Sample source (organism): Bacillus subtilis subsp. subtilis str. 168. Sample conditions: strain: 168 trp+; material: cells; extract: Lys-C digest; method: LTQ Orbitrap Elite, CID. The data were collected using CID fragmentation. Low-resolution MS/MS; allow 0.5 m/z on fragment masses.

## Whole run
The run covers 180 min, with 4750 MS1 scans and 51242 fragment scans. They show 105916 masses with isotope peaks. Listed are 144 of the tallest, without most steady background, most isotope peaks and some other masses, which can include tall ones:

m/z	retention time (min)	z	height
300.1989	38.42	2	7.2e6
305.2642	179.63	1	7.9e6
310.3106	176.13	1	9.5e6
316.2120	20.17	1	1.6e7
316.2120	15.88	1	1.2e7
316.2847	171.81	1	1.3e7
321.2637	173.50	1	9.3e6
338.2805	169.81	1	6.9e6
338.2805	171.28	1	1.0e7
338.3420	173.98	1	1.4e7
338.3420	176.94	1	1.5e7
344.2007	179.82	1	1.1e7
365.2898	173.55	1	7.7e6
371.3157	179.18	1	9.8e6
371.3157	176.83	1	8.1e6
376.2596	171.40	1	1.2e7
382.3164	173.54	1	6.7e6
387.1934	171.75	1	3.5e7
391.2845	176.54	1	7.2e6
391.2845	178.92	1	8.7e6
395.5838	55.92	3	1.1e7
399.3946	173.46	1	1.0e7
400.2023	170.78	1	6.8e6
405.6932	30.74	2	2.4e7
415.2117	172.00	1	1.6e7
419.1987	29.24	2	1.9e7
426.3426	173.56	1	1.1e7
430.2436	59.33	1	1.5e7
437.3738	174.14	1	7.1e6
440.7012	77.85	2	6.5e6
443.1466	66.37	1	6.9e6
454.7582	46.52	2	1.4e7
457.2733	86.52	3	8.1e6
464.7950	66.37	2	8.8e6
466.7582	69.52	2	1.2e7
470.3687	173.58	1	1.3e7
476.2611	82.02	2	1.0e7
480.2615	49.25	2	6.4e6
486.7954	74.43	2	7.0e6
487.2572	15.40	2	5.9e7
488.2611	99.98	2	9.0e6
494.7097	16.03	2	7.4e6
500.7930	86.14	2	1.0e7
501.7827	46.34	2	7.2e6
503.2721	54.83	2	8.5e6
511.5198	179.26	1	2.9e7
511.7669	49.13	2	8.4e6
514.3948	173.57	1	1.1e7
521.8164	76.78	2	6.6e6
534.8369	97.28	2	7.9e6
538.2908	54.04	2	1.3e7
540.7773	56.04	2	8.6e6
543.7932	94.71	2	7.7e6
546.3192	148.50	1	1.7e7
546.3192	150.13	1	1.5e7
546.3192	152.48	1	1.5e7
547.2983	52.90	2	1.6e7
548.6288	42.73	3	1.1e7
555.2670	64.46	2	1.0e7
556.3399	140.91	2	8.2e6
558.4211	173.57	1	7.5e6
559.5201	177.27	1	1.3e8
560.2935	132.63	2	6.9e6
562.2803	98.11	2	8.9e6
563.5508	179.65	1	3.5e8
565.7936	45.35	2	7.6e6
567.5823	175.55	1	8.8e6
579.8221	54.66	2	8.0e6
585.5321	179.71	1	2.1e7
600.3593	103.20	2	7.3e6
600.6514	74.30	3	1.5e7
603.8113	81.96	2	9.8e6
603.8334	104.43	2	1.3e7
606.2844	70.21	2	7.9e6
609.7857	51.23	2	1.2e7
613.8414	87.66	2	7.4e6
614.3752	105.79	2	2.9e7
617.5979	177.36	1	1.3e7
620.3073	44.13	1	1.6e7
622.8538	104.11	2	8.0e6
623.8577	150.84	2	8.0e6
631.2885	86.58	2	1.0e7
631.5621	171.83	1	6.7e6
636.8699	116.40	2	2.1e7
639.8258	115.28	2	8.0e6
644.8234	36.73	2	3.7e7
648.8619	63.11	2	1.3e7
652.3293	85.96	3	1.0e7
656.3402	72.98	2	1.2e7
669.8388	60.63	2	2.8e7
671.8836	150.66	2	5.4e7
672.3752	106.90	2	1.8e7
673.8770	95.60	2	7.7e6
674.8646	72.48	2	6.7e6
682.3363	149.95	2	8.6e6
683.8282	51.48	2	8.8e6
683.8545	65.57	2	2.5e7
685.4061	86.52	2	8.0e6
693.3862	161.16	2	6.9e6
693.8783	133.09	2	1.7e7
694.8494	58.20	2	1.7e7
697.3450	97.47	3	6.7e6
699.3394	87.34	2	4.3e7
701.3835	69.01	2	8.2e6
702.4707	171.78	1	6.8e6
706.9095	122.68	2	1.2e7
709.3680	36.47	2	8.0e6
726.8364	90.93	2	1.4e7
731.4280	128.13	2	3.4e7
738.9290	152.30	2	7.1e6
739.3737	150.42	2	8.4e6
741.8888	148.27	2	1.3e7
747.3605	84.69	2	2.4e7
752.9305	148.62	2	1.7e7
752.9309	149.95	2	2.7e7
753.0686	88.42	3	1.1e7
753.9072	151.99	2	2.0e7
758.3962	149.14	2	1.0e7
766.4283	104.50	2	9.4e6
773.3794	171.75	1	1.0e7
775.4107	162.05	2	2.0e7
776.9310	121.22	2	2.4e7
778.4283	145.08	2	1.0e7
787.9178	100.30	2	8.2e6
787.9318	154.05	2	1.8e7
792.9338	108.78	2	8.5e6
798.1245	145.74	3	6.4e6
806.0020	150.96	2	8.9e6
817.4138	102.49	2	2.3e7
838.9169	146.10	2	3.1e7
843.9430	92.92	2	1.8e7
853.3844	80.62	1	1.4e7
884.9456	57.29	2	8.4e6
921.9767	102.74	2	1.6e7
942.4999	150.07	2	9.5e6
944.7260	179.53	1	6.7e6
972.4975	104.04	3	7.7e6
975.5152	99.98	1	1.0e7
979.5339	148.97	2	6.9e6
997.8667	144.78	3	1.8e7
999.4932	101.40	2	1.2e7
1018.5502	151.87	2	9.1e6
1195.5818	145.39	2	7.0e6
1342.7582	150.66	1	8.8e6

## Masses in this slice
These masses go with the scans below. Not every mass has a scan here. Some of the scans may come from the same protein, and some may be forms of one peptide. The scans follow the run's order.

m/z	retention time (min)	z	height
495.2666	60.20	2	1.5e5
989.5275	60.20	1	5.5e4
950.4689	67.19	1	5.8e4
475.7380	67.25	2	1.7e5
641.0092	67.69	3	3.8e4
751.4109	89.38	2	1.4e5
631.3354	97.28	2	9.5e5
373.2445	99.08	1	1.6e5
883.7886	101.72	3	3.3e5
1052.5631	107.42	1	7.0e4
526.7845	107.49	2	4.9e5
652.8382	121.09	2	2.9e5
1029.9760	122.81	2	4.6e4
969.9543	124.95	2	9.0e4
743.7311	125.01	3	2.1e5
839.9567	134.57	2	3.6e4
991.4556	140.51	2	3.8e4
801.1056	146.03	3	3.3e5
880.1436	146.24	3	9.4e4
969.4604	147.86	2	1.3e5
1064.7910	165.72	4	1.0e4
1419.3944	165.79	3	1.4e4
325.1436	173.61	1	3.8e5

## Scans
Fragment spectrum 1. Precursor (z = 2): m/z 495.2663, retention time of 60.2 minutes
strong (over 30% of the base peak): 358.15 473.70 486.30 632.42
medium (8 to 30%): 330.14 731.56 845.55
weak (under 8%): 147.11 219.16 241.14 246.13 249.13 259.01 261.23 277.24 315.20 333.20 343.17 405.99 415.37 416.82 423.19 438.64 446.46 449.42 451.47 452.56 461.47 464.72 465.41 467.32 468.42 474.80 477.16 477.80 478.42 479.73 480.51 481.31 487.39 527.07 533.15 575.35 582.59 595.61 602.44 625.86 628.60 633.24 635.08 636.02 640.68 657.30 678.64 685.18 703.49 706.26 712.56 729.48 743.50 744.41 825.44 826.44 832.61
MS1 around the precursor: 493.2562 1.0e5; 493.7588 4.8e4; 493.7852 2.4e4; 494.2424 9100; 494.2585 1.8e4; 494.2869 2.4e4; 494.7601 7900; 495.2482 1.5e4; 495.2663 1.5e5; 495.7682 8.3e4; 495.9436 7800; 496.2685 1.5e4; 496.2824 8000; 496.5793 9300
Ions assigned: 246.13 -> y(2), 333.20 -> y(3), 446.46 -> y(4), 575.35 -> y(5), 632.42 -> y(6), 731.56 -> y(7), 845.55 -> y(8), 259.01 -> b(2), 358.15 -> b(3), 415.37 -> b(4), 657.30 -> b(6), 744.41 -> b(7), 241.14 -> b(2)-H2O, 825.44 -> b(8)-H2O, 330.14 -> a(3), 486.30 -> p-H2O++, 633.24 -> y(6) M+1
Suggested sequence: (carb)-TNVGELSVK
ID confidence: high
Protein: Lysine--tRNA ligase (lysS, P37477)

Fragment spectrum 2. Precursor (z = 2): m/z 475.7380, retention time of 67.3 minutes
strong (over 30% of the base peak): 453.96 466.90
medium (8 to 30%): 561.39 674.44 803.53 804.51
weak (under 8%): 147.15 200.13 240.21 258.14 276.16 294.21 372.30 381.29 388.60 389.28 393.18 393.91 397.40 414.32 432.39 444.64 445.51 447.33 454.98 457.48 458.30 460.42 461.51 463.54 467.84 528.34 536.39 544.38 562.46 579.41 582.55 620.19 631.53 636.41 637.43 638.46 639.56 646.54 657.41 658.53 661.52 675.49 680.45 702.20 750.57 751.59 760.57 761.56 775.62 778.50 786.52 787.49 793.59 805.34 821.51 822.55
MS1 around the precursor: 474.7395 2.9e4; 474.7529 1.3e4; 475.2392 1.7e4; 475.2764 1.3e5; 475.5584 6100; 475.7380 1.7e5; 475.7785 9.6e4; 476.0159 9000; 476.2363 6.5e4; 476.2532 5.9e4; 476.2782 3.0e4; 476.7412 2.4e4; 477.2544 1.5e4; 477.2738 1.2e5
Ions assigned: 147.15 -> y(1), 579.41 -> y(4), 680.45 -> y(5), 793.59 -> y(6), 657.41 -> b(5), 804.51 -> b(6), 276.16 -> y(2)-H2O, 561.39 -> y(4)-H2O, 786.52 -> b(6)-H2O, 466.90 -> p-H2O++, 562.46 -> y(4)-H2O M+1, 658.53 -> b(5) M+1, 805.34 -> b(6) M+1
Suggested sequence: (carb)-NLTREFQ
ID confidence: high
Protein: Probable 2-ketogluconate reductase (yvcT, O32264)

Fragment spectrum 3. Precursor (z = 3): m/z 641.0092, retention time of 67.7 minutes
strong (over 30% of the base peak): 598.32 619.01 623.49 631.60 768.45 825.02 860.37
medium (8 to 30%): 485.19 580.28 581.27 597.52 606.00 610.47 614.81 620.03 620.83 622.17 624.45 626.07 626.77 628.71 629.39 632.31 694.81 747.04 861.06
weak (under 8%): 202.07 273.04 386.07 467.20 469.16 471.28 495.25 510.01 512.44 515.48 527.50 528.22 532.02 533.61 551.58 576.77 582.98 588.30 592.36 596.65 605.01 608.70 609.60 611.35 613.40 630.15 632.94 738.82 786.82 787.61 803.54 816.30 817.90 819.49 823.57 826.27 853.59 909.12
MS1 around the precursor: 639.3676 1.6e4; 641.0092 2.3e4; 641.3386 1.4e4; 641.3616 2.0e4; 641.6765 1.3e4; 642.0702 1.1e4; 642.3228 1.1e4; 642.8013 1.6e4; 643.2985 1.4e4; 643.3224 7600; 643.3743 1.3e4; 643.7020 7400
Ions assigned: 819.49 -> y(7), 532.02 -> y(9)++, 588.30 -> y(10)++, 694.81 -> y(12)++, 768.45 -> y(13)++, 825.02 -> y(14)++, 860.37 -> y(15)++, 202.07 -> b(2), 273.04 -> b(3), 386.07 -> b(4), 632.31 -> b(6), 580.28 -> b(11)++, 823.57 -> b(15)++
Suggested sequence: NSAIFVNISRGK(carb)TVDEK
ID confidence: moderate
Protein: Probable 2-ketogluconate reductase (yvcT, O32264), if the peptide is right

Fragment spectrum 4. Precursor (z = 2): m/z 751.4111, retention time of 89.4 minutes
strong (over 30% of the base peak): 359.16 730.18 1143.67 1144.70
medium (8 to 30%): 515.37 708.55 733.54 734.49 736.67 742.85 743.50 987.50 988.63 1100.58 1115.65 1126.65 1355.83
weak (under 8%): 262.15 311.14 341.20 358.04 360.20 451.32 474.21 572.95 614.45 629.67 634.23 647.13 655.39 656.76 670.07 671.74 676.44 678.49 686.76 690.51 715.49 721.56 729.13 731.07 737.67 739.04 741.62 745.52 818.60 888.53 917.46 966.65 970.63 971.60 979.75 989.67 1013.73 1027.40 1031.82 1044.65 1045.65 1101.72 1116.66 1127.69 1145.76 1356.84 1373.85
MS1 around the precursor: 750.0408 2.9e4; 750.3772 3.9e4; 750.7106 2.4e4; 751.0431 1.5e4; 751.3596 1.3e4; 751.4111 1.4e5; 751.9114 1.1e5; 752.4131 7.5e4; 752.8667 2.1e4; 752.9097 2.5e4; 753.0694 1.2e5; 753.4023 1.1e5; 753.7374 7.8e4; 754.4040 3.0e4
Ions assigned: 262.15 -> y(2), 359.16 -> y(3), 515.37 -> y(5), 614.45 -> y(6), 988.63 -> y(9), 1144.70 -> y(11), 888.53 -> b(8), 987.50 -> b(9), 1044.65 -> b(10), 1143.67 -> b(11), 1355.83 -> b(13), 1126.65 -> b(11)-NH3, 1115.65 -> a(11), 360.20 -> y(3) M+1, 989.67 -> y(9) M+1, 1045.65 -> b(10) M+1, 1145.76 -> y(11) M+1, 1356.84 -> b(13) M+1
Suggested sequence: (carb)-SNIGVARFVGVPDK
ID confidence: high
Protein: Protein translocase subunit SecDF (secDF, O32047)

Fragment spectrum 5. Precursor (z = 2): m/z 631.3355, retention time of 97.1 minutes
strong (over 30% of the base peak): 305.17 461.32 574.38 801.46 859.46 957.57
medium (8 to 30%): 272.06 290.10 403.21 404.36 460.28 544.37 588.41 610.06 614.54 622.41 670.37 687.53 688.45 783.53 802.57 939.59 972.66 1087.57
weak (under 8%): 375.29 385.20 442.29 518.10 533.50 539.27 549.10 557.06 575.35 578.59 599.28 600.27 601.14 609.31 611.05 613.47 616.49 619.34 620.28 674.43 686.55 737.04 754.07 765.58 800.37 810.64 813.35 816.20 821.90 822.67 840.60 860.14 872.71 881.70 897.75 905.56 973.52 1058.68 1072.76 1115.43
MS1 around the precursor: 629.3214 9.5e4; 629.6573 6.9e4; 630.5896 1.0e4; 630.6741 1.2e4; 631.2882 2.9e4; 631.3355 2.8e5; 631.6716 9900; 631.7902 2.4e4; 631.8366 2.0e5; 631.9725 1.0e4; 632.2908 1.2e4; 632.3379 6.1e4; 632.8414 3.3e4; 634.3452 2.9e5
Ions assigned: 305.17 -> y(3), 461.32 -> y(5), 574.38 -> y(6), 687.53 -> y(7), 802.57 -> y(8), 859.46 -> y(9), 972.66 -> y(10), 1087.57 -> y(11), 544.37 -> y(11)++, 290.10 -> b(3), 403.21 -> b(4), 460.28 -> b(5), 801.46 -> b(8), 957.57 -> b(10), 1058.68 -> b(11), 272.06 -> b(3)-H2O, 385.20 -> b(4)-H2O, 442.29 -> b(5)-H2O, 670.37 -> b(7)-H2O, 783.53 -> b(8)-H2O, 939.59 -> b(10)-H2O, 375.29 -> a(4), 622.41 -> p-H2O++, 973.52 -> y(10) M+1
Suggested sequence: SSDLGDLIGVTGK
ID confidence: very high
Protein: Lysine--tRNA ligase (lysS, P37477)

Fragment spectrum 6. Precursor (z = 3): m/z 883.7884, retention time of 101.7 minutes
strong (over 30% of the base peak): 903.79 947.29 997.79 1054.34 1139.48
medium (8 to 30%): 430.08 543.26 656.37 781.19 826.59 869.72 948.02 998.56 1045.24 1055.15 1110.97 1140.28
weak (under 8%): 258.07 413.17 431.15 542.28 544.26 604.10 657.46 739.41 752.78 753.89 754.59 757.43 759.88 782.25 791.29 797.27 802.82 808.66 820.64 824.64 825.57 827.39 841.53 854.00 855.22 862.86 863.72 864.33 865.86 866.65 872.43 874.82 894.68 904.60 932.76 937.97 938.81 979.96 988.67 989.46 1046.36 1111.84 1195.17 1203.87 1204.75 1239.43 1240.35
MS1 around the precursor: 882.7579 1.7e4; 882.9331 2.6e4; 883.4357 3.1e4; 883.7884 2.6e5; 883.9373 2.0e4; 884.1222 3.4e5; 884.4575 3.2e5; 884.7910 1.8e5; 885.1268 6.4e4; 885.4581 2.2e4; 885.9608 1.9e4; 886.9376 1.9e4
Ions assigned: 781.19 -> y(14)++, 824.64 -> y(15)++, 903.79 -> y(17)++, 947.29 -> y(18)++, 997.79 -> y(19)++, 1054.34 -> y(20)++, 1110.97 -> y(21)++, 1139.48 -> y(22)++, 1239.43 -> y(24)++, 430.08 -> b(4), 543.26 -> b(5), 656.37 -> b(6), 757.43 -> b(7), 1045.24 -> y(20)-H2O++, 739.41 -> b(7)-H2O, 826.59 -> y(24)+++ or b(8)-H2O, 431.15 -> b(4) M+1, 544.26 -> b(5) M+1, 657.46 -> b(6) M+1
Suggested sequence: (carb)-EAEGLLTSGTSGPSINRELLEHAPK
ID confidence: high
Protein: Probable 2-ketogluconate reductase (yvcT, O32264)

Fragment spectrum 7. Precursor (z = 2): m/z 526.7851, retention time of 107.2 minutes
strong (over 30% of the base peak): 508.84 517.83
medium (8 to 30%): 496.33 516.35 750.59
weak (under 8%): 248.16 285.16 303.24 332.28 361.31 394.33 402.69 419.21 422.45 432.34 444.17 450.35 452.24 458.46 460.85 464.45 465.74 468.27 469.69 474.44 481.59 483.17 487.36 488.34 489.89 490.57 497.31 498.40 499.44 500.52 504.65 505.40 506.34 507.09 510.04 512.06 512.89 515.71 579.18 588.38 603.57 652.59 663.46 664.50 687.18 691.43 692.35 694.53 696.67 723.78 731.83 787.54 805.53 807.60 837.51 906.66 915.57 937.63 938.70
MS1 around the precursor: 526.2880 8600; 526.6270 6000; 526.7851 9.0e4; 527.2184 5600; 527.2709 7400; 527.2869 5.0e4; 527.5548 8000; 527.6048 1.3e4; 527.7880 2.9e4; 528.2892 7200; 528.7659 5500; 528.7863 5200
Ions assigned: 248.16 -> y(2), 603.57 -> y(5), 750.59 -> y(6), 837.51 -> y(7), 938.70 -> y(8), 579.18 -> b(5), 805.53 -> b(7), 906.66 -> b(8), 517.83 -> p-H2O++
Suggested sequence: (carb)-ATSFELLTK
ID confidence: high
Protein: Lysine--tRNA ligase (lysS, P37477)

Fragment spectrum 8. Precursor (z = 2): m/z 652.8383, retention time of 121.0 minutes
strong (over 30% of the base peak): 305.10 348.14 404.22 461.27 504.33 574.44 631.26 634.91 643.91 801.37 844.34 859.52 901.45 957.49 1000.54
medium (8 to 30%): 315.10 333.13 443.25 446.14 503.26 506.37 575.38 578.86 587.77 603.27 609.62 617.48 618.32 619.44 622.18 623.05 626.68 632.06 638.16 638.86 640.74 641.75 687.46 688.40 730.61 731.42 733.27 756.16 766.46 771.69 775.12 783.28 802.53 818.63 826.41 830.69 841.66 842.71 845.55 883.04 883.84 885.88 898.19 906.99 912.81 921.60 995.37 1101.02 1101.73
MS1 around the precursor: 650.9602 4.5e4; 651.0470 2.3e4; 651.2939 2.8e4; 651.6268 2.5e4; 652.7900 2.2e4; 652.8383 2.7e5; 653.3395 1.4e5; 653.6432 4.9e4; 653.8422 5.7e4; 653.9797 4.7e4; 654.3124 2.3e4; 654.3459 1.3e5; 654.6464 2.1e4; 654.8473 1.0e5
Against scan 5, the neutral mass is about 43.01 Da heavier. Recurring here: scan 5's y(5), y(6), y(7) and y(9). Moved by the same mass: scan 5's b(3) to 333.13, b(4) to 446.14, b(5) to 503.26, b(8) to 844.34, b(10) to 1000.54.
Ions assigned: 404.22 -> y(4), 461.27 -> y(5), 574.44 -> y(6), 687.46 -> y(7), 859.52 -> y(9), 333.13 -> b(3), 446.14 -> b(4), 503.26 -> b(5), 731.42 -> b(7), 844.34 -> b(8), 901.45 -> b(9), 1000.54 -> b(10), 1101.73 -> b(11), 443.25 -> y(5)-H2O, 315.10 -> b(3)-H2O, 826.41 -> b(8)-H2O, 305.10 -> y(3) or a(3), 643.91 -> p-H2O++, 575.38 -> y(6) M+1
Suggested sequence: (carb)-SSDLGDLIGVTGK
ID confidence: high
Protein: Lysine--tRNA ligase (lysS, P37477)

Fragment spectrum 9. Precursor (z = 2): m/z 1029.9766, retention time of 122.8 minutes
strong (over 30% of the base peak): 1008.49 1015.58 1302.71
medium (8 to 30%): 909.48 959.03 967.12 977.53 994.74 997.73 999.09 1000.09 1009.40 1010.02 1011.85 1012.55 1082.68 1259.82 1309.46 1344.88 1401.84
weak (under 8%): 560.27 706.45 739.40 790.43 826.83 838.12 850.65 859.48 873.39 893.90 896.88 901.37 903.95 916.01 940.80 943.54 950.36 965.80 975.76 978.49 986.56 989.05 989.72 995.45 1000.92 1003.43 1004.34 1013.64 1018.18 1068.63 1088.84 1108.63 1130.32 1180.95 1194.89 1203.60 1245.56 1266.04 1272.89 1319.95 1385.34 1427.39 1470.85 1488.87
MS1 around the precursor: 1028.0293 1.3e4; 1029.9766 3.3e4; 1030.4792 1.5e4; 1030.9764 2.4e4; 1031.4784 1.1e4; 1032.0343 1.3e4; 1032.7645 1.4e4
Ions assigned: 706.45 -> y(6), 1082.68 -> y(9), 1245.56 -> y(10), 1302.71 -> y(11), 1401.84 -> y(12), 1488.87 -> y(13), 909.48 -> y(16)++, 959.03 -> y(17)++, 977.53 -> b(9), 1470.85 -> y(13)-H2O, 739.40 -> b(7)-H2O, 978.49 -> b(9) M+1
Suggested sequence: (carb)-VVSNQSVGYDNFDIEAMK
ID confidence: high
Protein: Probable 2-ketogluconate reductase (yvcT, O32264)

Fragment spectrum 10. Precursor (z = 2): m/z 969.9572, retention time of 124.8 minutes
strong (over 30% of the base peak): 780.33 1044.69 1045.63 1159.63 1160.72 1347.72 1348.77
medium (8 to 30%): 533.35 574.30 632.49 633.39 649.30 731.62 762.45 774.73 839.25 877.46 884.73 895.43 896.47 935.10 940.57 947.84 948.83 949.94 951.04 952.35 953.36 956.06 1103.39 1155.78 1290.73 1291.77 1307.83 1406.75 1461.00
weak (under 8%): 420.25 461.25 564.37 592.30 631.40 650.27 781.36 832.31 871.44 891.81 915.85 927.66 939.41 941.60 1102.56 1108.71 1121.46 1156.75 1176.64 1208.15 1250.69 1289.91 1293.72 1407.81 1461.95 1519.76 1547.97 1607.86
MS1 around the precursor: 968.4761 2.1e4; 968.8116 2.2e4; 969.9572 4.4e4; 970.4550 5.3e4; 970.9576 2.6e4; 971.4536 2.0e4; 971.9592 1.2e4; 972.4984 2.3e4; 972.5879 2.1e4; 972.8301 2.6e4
Ions assigned: 420.25 -> y(4), 533.35 -> y(5), 632.49 -> y(6), 731.62 -> y(7), 1044.69 -> y(10), 1159.63 -> y(11), 1290.73 -> y(12), 1347.72 -> y(13), 1547.97 -> y(15), 774.73 -> y(15)++, 839.25 -> y(16)++, 592.30 -> b(5), 649.30 -> b(6), 780.33 -> b(7), 895.43 -> b(8), 1406.75 -> b(13), 1519.76 -> b(14), 461.25 -> b(4)-H2O, 574.30 -> b(5)-H2O, 631.40 -> b(6)-H2O, 762.45 -> b(7)-H2O, 877.46 -> b(8)-H2O, 564.37 -> a(5), 633.39 -> y(6) M+1, 650.27 -> b(6) M+1, 781.36 -> b(7) M+1, 896.47 -> b(8) M+1, 1045.63 -> y(10) M+1, 1160.72 -> y(11) M+1, 1291.77 -> y(12) M+1, 1348.77 -> y(13) M+1, 1407.81 -> b(13) M+1
Suggested sequence: DFESLGMDPDTVVLSGEK
ID confidence: very high
Protein: Protein translocase subunit SecDF (secDF, O32047)

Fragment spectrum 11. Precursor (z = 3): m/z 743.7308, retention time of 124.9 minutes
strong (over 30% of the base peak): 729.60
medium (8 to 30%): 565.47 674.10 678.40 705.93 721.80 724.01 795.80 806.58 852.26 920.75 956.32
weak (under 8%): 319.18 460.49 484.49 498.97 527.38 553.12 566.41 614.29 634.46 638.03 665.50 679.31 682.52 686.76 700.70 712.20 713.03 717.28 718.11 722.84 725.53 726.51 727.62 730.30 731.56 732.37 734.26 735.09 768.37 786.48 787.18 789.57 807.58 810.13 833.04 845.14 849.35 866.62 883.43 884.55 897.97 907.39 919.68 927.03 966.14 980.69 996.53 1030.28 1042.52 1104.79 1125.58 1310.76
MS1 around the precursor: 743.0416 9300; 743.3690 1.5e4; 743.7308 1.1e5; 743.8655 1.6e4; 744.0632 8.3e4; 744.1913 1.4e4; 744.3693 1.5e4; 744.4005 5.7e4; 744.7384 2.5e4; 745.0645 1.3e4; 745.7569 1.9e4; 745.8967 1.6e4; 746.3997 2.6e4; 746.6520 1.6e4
Ions assigned: 565.47 -> y(4), 678.40 -> y(5), 806.58 -> y(6), 919.68 -> y(7), 1104.79 -> y(9), 553.12 -> y(9)++, 674.10 -> y(11)++, 731.56 -> y(12)++, 795.80 -> y(13)++, 852.26 -> y(14)++, 920.75 -> y(15)++, 956.32 -> y(16)++, 705.93 -> y(18)+++, 319.18 -> b(3), 527.38 -> b(5), 768.37 -> b(7), 883.43 -> b(8), 996.53 -> b(9), 498.97 -> b(9)++, 1125.58 -> b(10), 1310.76 -> b(12), 833.04 -> b(15)++, 566.41 -> y(4) M+1, 679.31 -> y(5) M+1, 807.58 -> y(6) M+1, 884.55 -> b(8) M+1
Suggested sequence: (carb)-AGFAHLQDLEGQIQIYVRK
ID confidence: moderate
Protein: Lysine--tRNA ligase (lysS, P37477), if the peptide is right

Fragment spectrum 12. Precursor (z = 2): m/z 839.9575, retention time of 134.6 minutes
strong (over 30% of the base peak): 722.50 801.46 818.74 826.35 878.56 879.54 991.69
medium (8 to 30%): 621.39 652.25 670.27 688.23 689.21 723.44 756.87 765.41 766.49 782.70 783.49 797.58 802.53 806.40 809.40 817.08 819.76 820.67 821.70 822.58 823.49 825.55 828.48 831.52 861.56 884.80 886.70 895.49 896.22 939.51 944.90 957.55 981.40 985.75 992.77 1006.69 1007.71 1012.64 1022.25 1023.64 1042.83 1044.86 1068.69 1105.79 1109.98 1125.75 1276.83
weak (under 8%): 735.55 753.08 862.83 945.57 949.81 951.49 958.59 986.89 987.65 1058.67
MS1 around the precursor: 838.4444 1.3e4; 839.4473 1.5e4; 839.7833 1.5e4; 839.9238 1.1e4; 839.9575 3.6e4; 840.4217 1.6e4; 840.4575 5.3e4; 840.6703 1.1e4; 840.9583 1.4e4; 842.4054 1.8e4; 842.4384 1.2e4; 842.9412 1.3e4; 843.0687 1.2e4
Relative to scan 5, this peptide measures about 417.24 Da heavier. Recurring here: that scan's b(8), b(10) and b(11). Moved by the same mass, divided by the ion's charge: scan 5's y(3) to 722.50 (y(6) here), y(5) to 878.56 (y(8) here), y(6) to 991.69 (y(9) here), y(9) to 1276.83 (y(12) here), y(11)++ to 753.08 (y(14)++ here).
Ions assigned: 621.39 -> y(5), 722.50 -> y(6), 878.56 -> y(8), 991.69 -> y(9), 1276.83 -> y(12), 753.08 -> y(14)++, 688.23 -> b(7), 801.46 -> b(8), 957.55 -> b(10), 1058.67 -> b(11), 861.56 -> y(8)-NH3, 670.27 -> b(7)-H2O, 783.49 -> b(8)-H2O, 939.51 -> b(10)-H2O, 689.21 -> b(7) M+1, 723.44 -> y(6) M+1, 802.53 -> b(8) M+1, 879.54 -> y(8) M+1, 958.59 -> b(10) M+1, 992.77 -> y(9) M+1
Suggested sequence: SSDLGDLIGVTGK(carb)VFK
ID confidence: moderate
Alternatives: SSDLGDLIGVTGKVFK(carb) (very low)
These differ only in where the modification sits.
Protein: Lysine--tRNA ligase (lysS, P37477)

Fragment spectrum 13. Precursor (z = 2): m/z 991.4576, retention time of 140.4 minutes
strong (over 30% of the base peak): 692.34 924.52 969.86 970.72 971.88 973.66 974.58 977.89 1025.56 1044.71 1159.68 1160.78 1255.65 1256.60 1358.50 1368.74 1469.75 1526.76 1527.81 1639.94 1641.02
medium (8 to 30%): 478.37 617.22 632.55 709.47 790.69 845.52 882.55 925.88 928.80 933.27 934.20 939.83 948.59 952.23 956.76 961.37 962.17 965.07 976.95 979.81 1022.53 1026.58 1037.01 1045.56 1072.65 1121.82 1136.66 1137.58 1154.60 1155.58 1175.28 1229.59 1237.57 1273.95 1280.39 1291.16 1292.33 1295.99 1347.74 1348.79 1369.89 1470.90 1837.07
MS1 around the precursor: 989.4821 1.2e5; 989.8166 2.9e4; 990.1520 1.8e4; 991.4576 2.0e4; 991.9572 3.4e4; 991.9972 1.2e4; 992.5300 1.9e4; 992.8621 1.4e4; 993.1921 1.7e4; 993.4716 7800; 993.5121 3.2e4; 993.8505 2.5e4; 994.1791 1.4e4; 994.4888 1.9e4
Ions assigned: 632.55 -> y(6), 1044.71 -> y(10), 1159.68 -> y(11), 1347.74 -> y(13), 692.34 -> b(6), 617.22 -> b(5)-H2O, 1045.56 -> y(10) M+1, 1160.78 -> y(11) M+1
Suggested sequence: (carb)-DFESLGMDPDTVVLSGEK
ID confidence: very low
Protein: Protein translocase subunit SecDF (secDF, O32047), if the peptide is right

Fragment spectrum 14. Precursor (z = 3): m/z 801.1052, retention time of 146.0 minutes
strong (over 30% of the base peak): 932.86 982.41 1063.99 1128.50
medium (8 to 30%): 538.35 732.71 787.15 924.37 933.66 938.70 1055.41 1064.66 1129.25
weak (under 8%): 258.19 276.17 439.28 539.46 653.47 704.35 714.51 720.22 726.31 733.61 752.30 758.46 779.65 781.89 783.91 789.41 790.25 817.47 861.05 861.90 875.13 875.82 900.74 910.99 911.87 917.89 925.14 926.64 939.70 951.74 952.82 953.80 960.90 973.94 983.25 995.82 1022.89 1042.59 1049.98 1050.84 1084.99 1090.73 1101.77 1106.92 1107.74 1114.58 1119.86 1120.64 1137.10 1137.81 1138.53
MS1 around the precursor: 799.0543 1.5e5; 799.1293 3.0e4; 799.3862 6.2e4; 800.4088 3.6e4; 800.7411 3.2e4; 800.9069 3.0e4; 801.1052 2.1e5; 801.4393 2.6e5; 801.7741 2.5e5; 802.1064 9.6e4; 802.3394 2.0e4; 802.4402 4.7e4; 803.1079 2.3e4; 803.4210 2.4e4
Ions assigned: 276.17 -> y(2), 439.28 -> y(3), 538.35 -> y(4), 732.71 -> y(13)++, 938.70 -> b(8), 875.13 -> b(16)++, 932.86 -> b(17)++, 982.41 -> b(18)++, 1063.99 -> b(19)++, 1128.50 -> b(20)++, 258.19 -> y(2)-H2O, 924.37 -> b(17)-NH3++, 1055.41 -> b(19)-NH3++, 539.46 -> y(4) M+1, 939.70 -> b(8) M+1
Suggested sequence: (carb)-ALIRALQEGWIRGAGLDVYEK
ID confidence: moderate
Protein: Probable 2-ketogluconate reductase (yvcT, O32264), if the peptide is right

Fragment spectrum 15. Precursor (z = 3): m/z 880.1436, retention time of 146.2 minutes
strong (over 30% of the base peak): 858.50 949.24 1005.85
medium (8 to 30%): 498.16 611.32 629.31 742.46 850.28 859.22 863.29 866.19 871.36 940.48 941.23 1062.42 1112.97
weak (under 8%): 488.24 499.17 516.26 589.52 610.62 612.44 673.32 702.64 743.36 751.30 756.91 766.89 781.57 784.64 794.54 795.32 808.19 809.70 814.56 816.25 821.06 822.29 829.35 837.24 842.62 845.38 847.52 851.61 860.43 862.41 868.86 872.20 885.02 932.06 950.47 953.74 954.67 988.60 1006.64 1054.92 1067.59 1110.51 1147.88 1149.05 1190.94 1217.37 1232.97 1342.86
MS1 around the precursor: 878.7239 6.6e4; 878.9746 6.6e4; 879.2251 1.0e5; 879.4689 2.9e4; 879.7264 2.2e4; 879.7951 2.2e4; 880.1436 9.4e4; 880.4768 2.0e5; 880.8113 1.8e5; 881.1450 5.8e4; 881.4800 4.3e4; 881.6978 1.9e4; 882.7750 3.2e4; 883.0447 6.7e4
Ions assigned: 953.74 -> y(9), 885.02 -> y(16)++, 949.24 -> y(17)++, 1005.85 -> y(18)++, 1112.97 -> y(20)++, 516.26 -> b(4), 629.31 -> b(5), 742.46 -> b(6), 498.16 -> b(4)-H2O or y(5)-NH3, 611.32 -> b(5)-H2O or y(6)-NH3, 940.48 -> y(17)-H2O++ or y(17)-NH3++, 1062.42 -> y(19)++ or b(18)++, 743.36 -> b(6) M+1, 954.67 -> y(9) M+1
Suggested sequence: (carb)-IEETLIQPTFIYGHPVEISPLAK
ID confidence: low
Protein: Lysine--tRNA ligase (lysS, P37477), if the peptide is right

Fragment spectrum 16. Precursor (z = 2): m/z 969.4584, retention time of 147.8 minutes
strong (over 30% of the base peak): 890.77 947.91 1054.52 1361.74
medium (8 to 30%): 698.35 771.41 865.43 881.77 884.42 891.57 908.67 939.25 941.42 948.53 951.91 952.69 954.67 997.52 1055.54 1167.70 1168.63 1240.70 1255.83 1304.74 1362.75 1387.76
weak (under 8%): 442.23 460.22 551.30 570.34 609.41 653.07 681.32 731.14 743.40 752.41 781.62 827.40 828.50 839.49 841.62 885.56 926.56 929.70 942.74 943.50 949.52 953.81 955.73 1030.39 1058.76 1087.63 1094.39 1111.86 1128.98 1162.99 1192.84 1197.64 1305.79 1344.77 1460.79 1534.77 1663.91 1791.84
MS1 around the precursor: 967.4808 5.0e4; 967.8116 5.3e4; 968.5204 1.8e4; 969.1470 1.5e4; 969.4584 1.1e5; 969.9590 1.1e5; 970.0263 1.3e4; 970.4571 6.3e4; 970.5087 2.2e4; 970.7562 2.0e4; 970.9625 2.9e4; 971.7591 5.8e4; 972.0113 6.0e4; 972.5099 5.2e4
Ions assigned: 551.30 -> y(4), 698.35 -> y(5), 827.40 -> y(6), 941.42 -> y(7), 1054.52 -> y(8), 1167.70 -> y(9), 1304.74 -> y(10), 653.07 -> y(10)++, 1361.74 -> y(11), 1460.79 -> y(12), 731.14 -> y(12)++, 781.62 -> y(13)++, 890.77 -> y(15)++, 771.41 -> b(7), 884.42 -> b(8), 997.52 -> b(9), 1240.70 -> b(11), 1387.76 -> b(12), 1534.77 -> b(13), 1663.91 -> b(14), 1791.84 -> b(15), 1344.77 -> y(11)-NH3, 881.77 -> y(15)-H2O++, 460.22 -> b(4)-H2O, 743.40 -> a(7), 828.50 -> y(6) M+1, 885.56 -> b(8) M+1, 1055.54 -> y(8) M+1, 1168.63 -> y(9) M+1, 1305.79 -> y(10) M+1, 1362.75 -> y(11) M+1
Suggested sequence: (carb)-DSMTVGHIINEFFEQK
ID confidence: moderate
Protein: Lysine--tRNA ligase (lysS, P37477), if the peptide is right

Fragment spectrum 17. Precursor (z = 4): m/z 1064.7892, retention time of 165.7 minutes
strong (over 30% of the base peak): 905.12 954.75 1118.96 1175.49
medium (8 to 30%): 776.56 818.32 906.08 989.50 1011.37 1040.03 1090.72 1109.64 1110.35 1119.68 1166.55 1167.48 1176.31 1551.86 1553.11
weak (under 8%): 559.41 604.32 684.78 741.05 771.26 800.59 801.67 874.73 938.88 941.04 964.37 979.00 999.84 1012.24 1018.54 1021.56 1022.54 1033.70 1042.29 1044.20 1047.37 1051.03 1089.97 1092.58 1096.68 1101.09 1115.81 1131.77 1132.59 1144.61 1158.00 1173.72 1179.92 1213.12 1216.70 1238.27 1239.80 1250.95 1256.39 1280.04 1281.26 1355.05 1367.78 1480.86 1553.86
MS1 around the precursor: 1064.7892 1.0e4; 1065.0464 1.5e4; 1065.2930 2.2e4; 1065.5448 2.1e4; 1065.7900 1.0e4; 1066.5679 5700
Ions assigned: no ion series assigned
Suggested sequence: none found

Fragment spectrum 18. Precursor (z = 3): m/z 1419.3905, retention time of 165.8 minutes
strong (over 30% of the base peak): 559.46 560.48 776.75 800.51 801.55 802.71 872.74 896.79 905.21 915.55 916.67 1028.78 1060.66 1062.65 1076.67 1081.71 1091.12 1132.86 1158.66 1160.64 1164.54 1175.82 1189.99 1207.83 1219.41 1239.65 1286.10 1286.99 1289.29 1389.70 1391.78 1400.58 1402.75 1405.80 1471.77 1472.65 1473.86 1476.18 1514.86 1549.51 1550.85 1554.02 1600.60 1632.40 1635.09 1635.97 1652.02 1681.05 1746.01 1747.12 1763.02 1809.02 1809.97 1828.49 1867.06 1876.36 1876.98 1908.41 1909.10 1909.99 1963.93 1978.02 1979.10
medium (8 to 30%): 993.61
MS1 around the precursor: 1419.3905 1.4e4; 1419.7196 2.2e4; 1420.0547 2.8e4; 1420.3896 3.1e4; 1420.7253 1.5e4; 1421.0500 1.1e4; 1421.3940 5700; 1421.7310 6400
Ions assigned: no ion series assigned
Suggested sequence: no reliable match

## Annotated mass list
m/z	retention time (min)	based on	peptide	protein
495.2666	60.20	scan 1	(carb)-TNVGELSVK	lysS
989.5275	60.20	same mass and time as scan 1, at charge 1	(carb)-TNVGELSVK	lysS
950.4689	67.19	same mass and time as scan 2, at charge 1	(carb)-NLTREFQ	yvcT
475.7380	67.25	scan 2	(carb)-NLTREFQ	yvcT
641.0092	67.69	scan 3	NSAIFVNISRGK(carb)TVDEK (uncertain)	yvcT, if the peptide is right
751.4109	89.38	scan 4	(carb)-SNIGVARFVGVPDK	secDF
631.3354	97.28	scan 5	SSDLGDLIGVTGK	lysS
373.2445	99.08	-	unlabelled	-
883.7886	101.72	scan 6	(carb)-EAEGLLTSGTSGPSINRELLEHAPK	yvcT
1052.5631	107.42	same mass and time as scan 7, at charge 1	(carb)-ATSFELLTK	lysS
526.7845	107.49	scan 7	(carb)-ATSFELLTK	lysS
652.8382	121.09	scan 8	(carb)-SSDLGDLIGVTGK	lysS
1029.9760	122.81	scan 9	(carb)-VVSNQSVGYDNFDIEAMK	yvcT
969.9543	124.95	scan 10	DFESLGMDPDTVVLSGEK	secDF
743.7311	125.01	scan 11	(carb)-AGFAHLQDLEGQIQIYVRK (uncertain)	lysS, if the peptide is right
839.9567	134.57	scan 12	SSDLGDLIGVTGK(carb)VFK (site uncertain)	lysS
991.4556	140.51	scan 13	(carb)-DFESLGMDPDTVVLSGEK (only a guess)	secDF, if the peptide is right
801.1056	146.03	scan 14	(carb)-ALIRALQEGWIRGAGLDVYEK (uncertain)	yvcT, if the peptide is right
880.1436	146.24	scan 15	(carb)-IEETLIQPTFIYGHPVEISPLAK (only a guess)	lysS, if the peptide is right
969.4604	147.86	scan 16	(carb)-DSMTVGHIINEFFEQK (uncertain)	lysS, if the peptide is right
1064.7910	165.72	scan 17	unlabelled	-
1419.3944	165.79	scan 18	unlabelled	-
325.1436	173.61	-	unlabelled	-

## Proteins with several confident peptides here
- Scans 1, 5, 7, 8 and 12: 4 peptides of Lysine--tRNA ligase (lysS, P37477). These scans cover residues 111-144 of its 499 residues. Scans 11, 15 and 16 may belong here too.
- Scans 2, 6 and 9: 3 peptides of Probable 2-ketogluconate reductase (yvcT, O32264). These scans cover residues 45-69, 72-89 and 319-325 of its 325 residues. Scans 3 and 14 may belong here too.
- Scans 4 and 10: 2 peptides of Protein translocase subunit SecDF (secDF, O32047). These scans cover residues 504-535 of its 737 residues. Scan 13 may belong here too.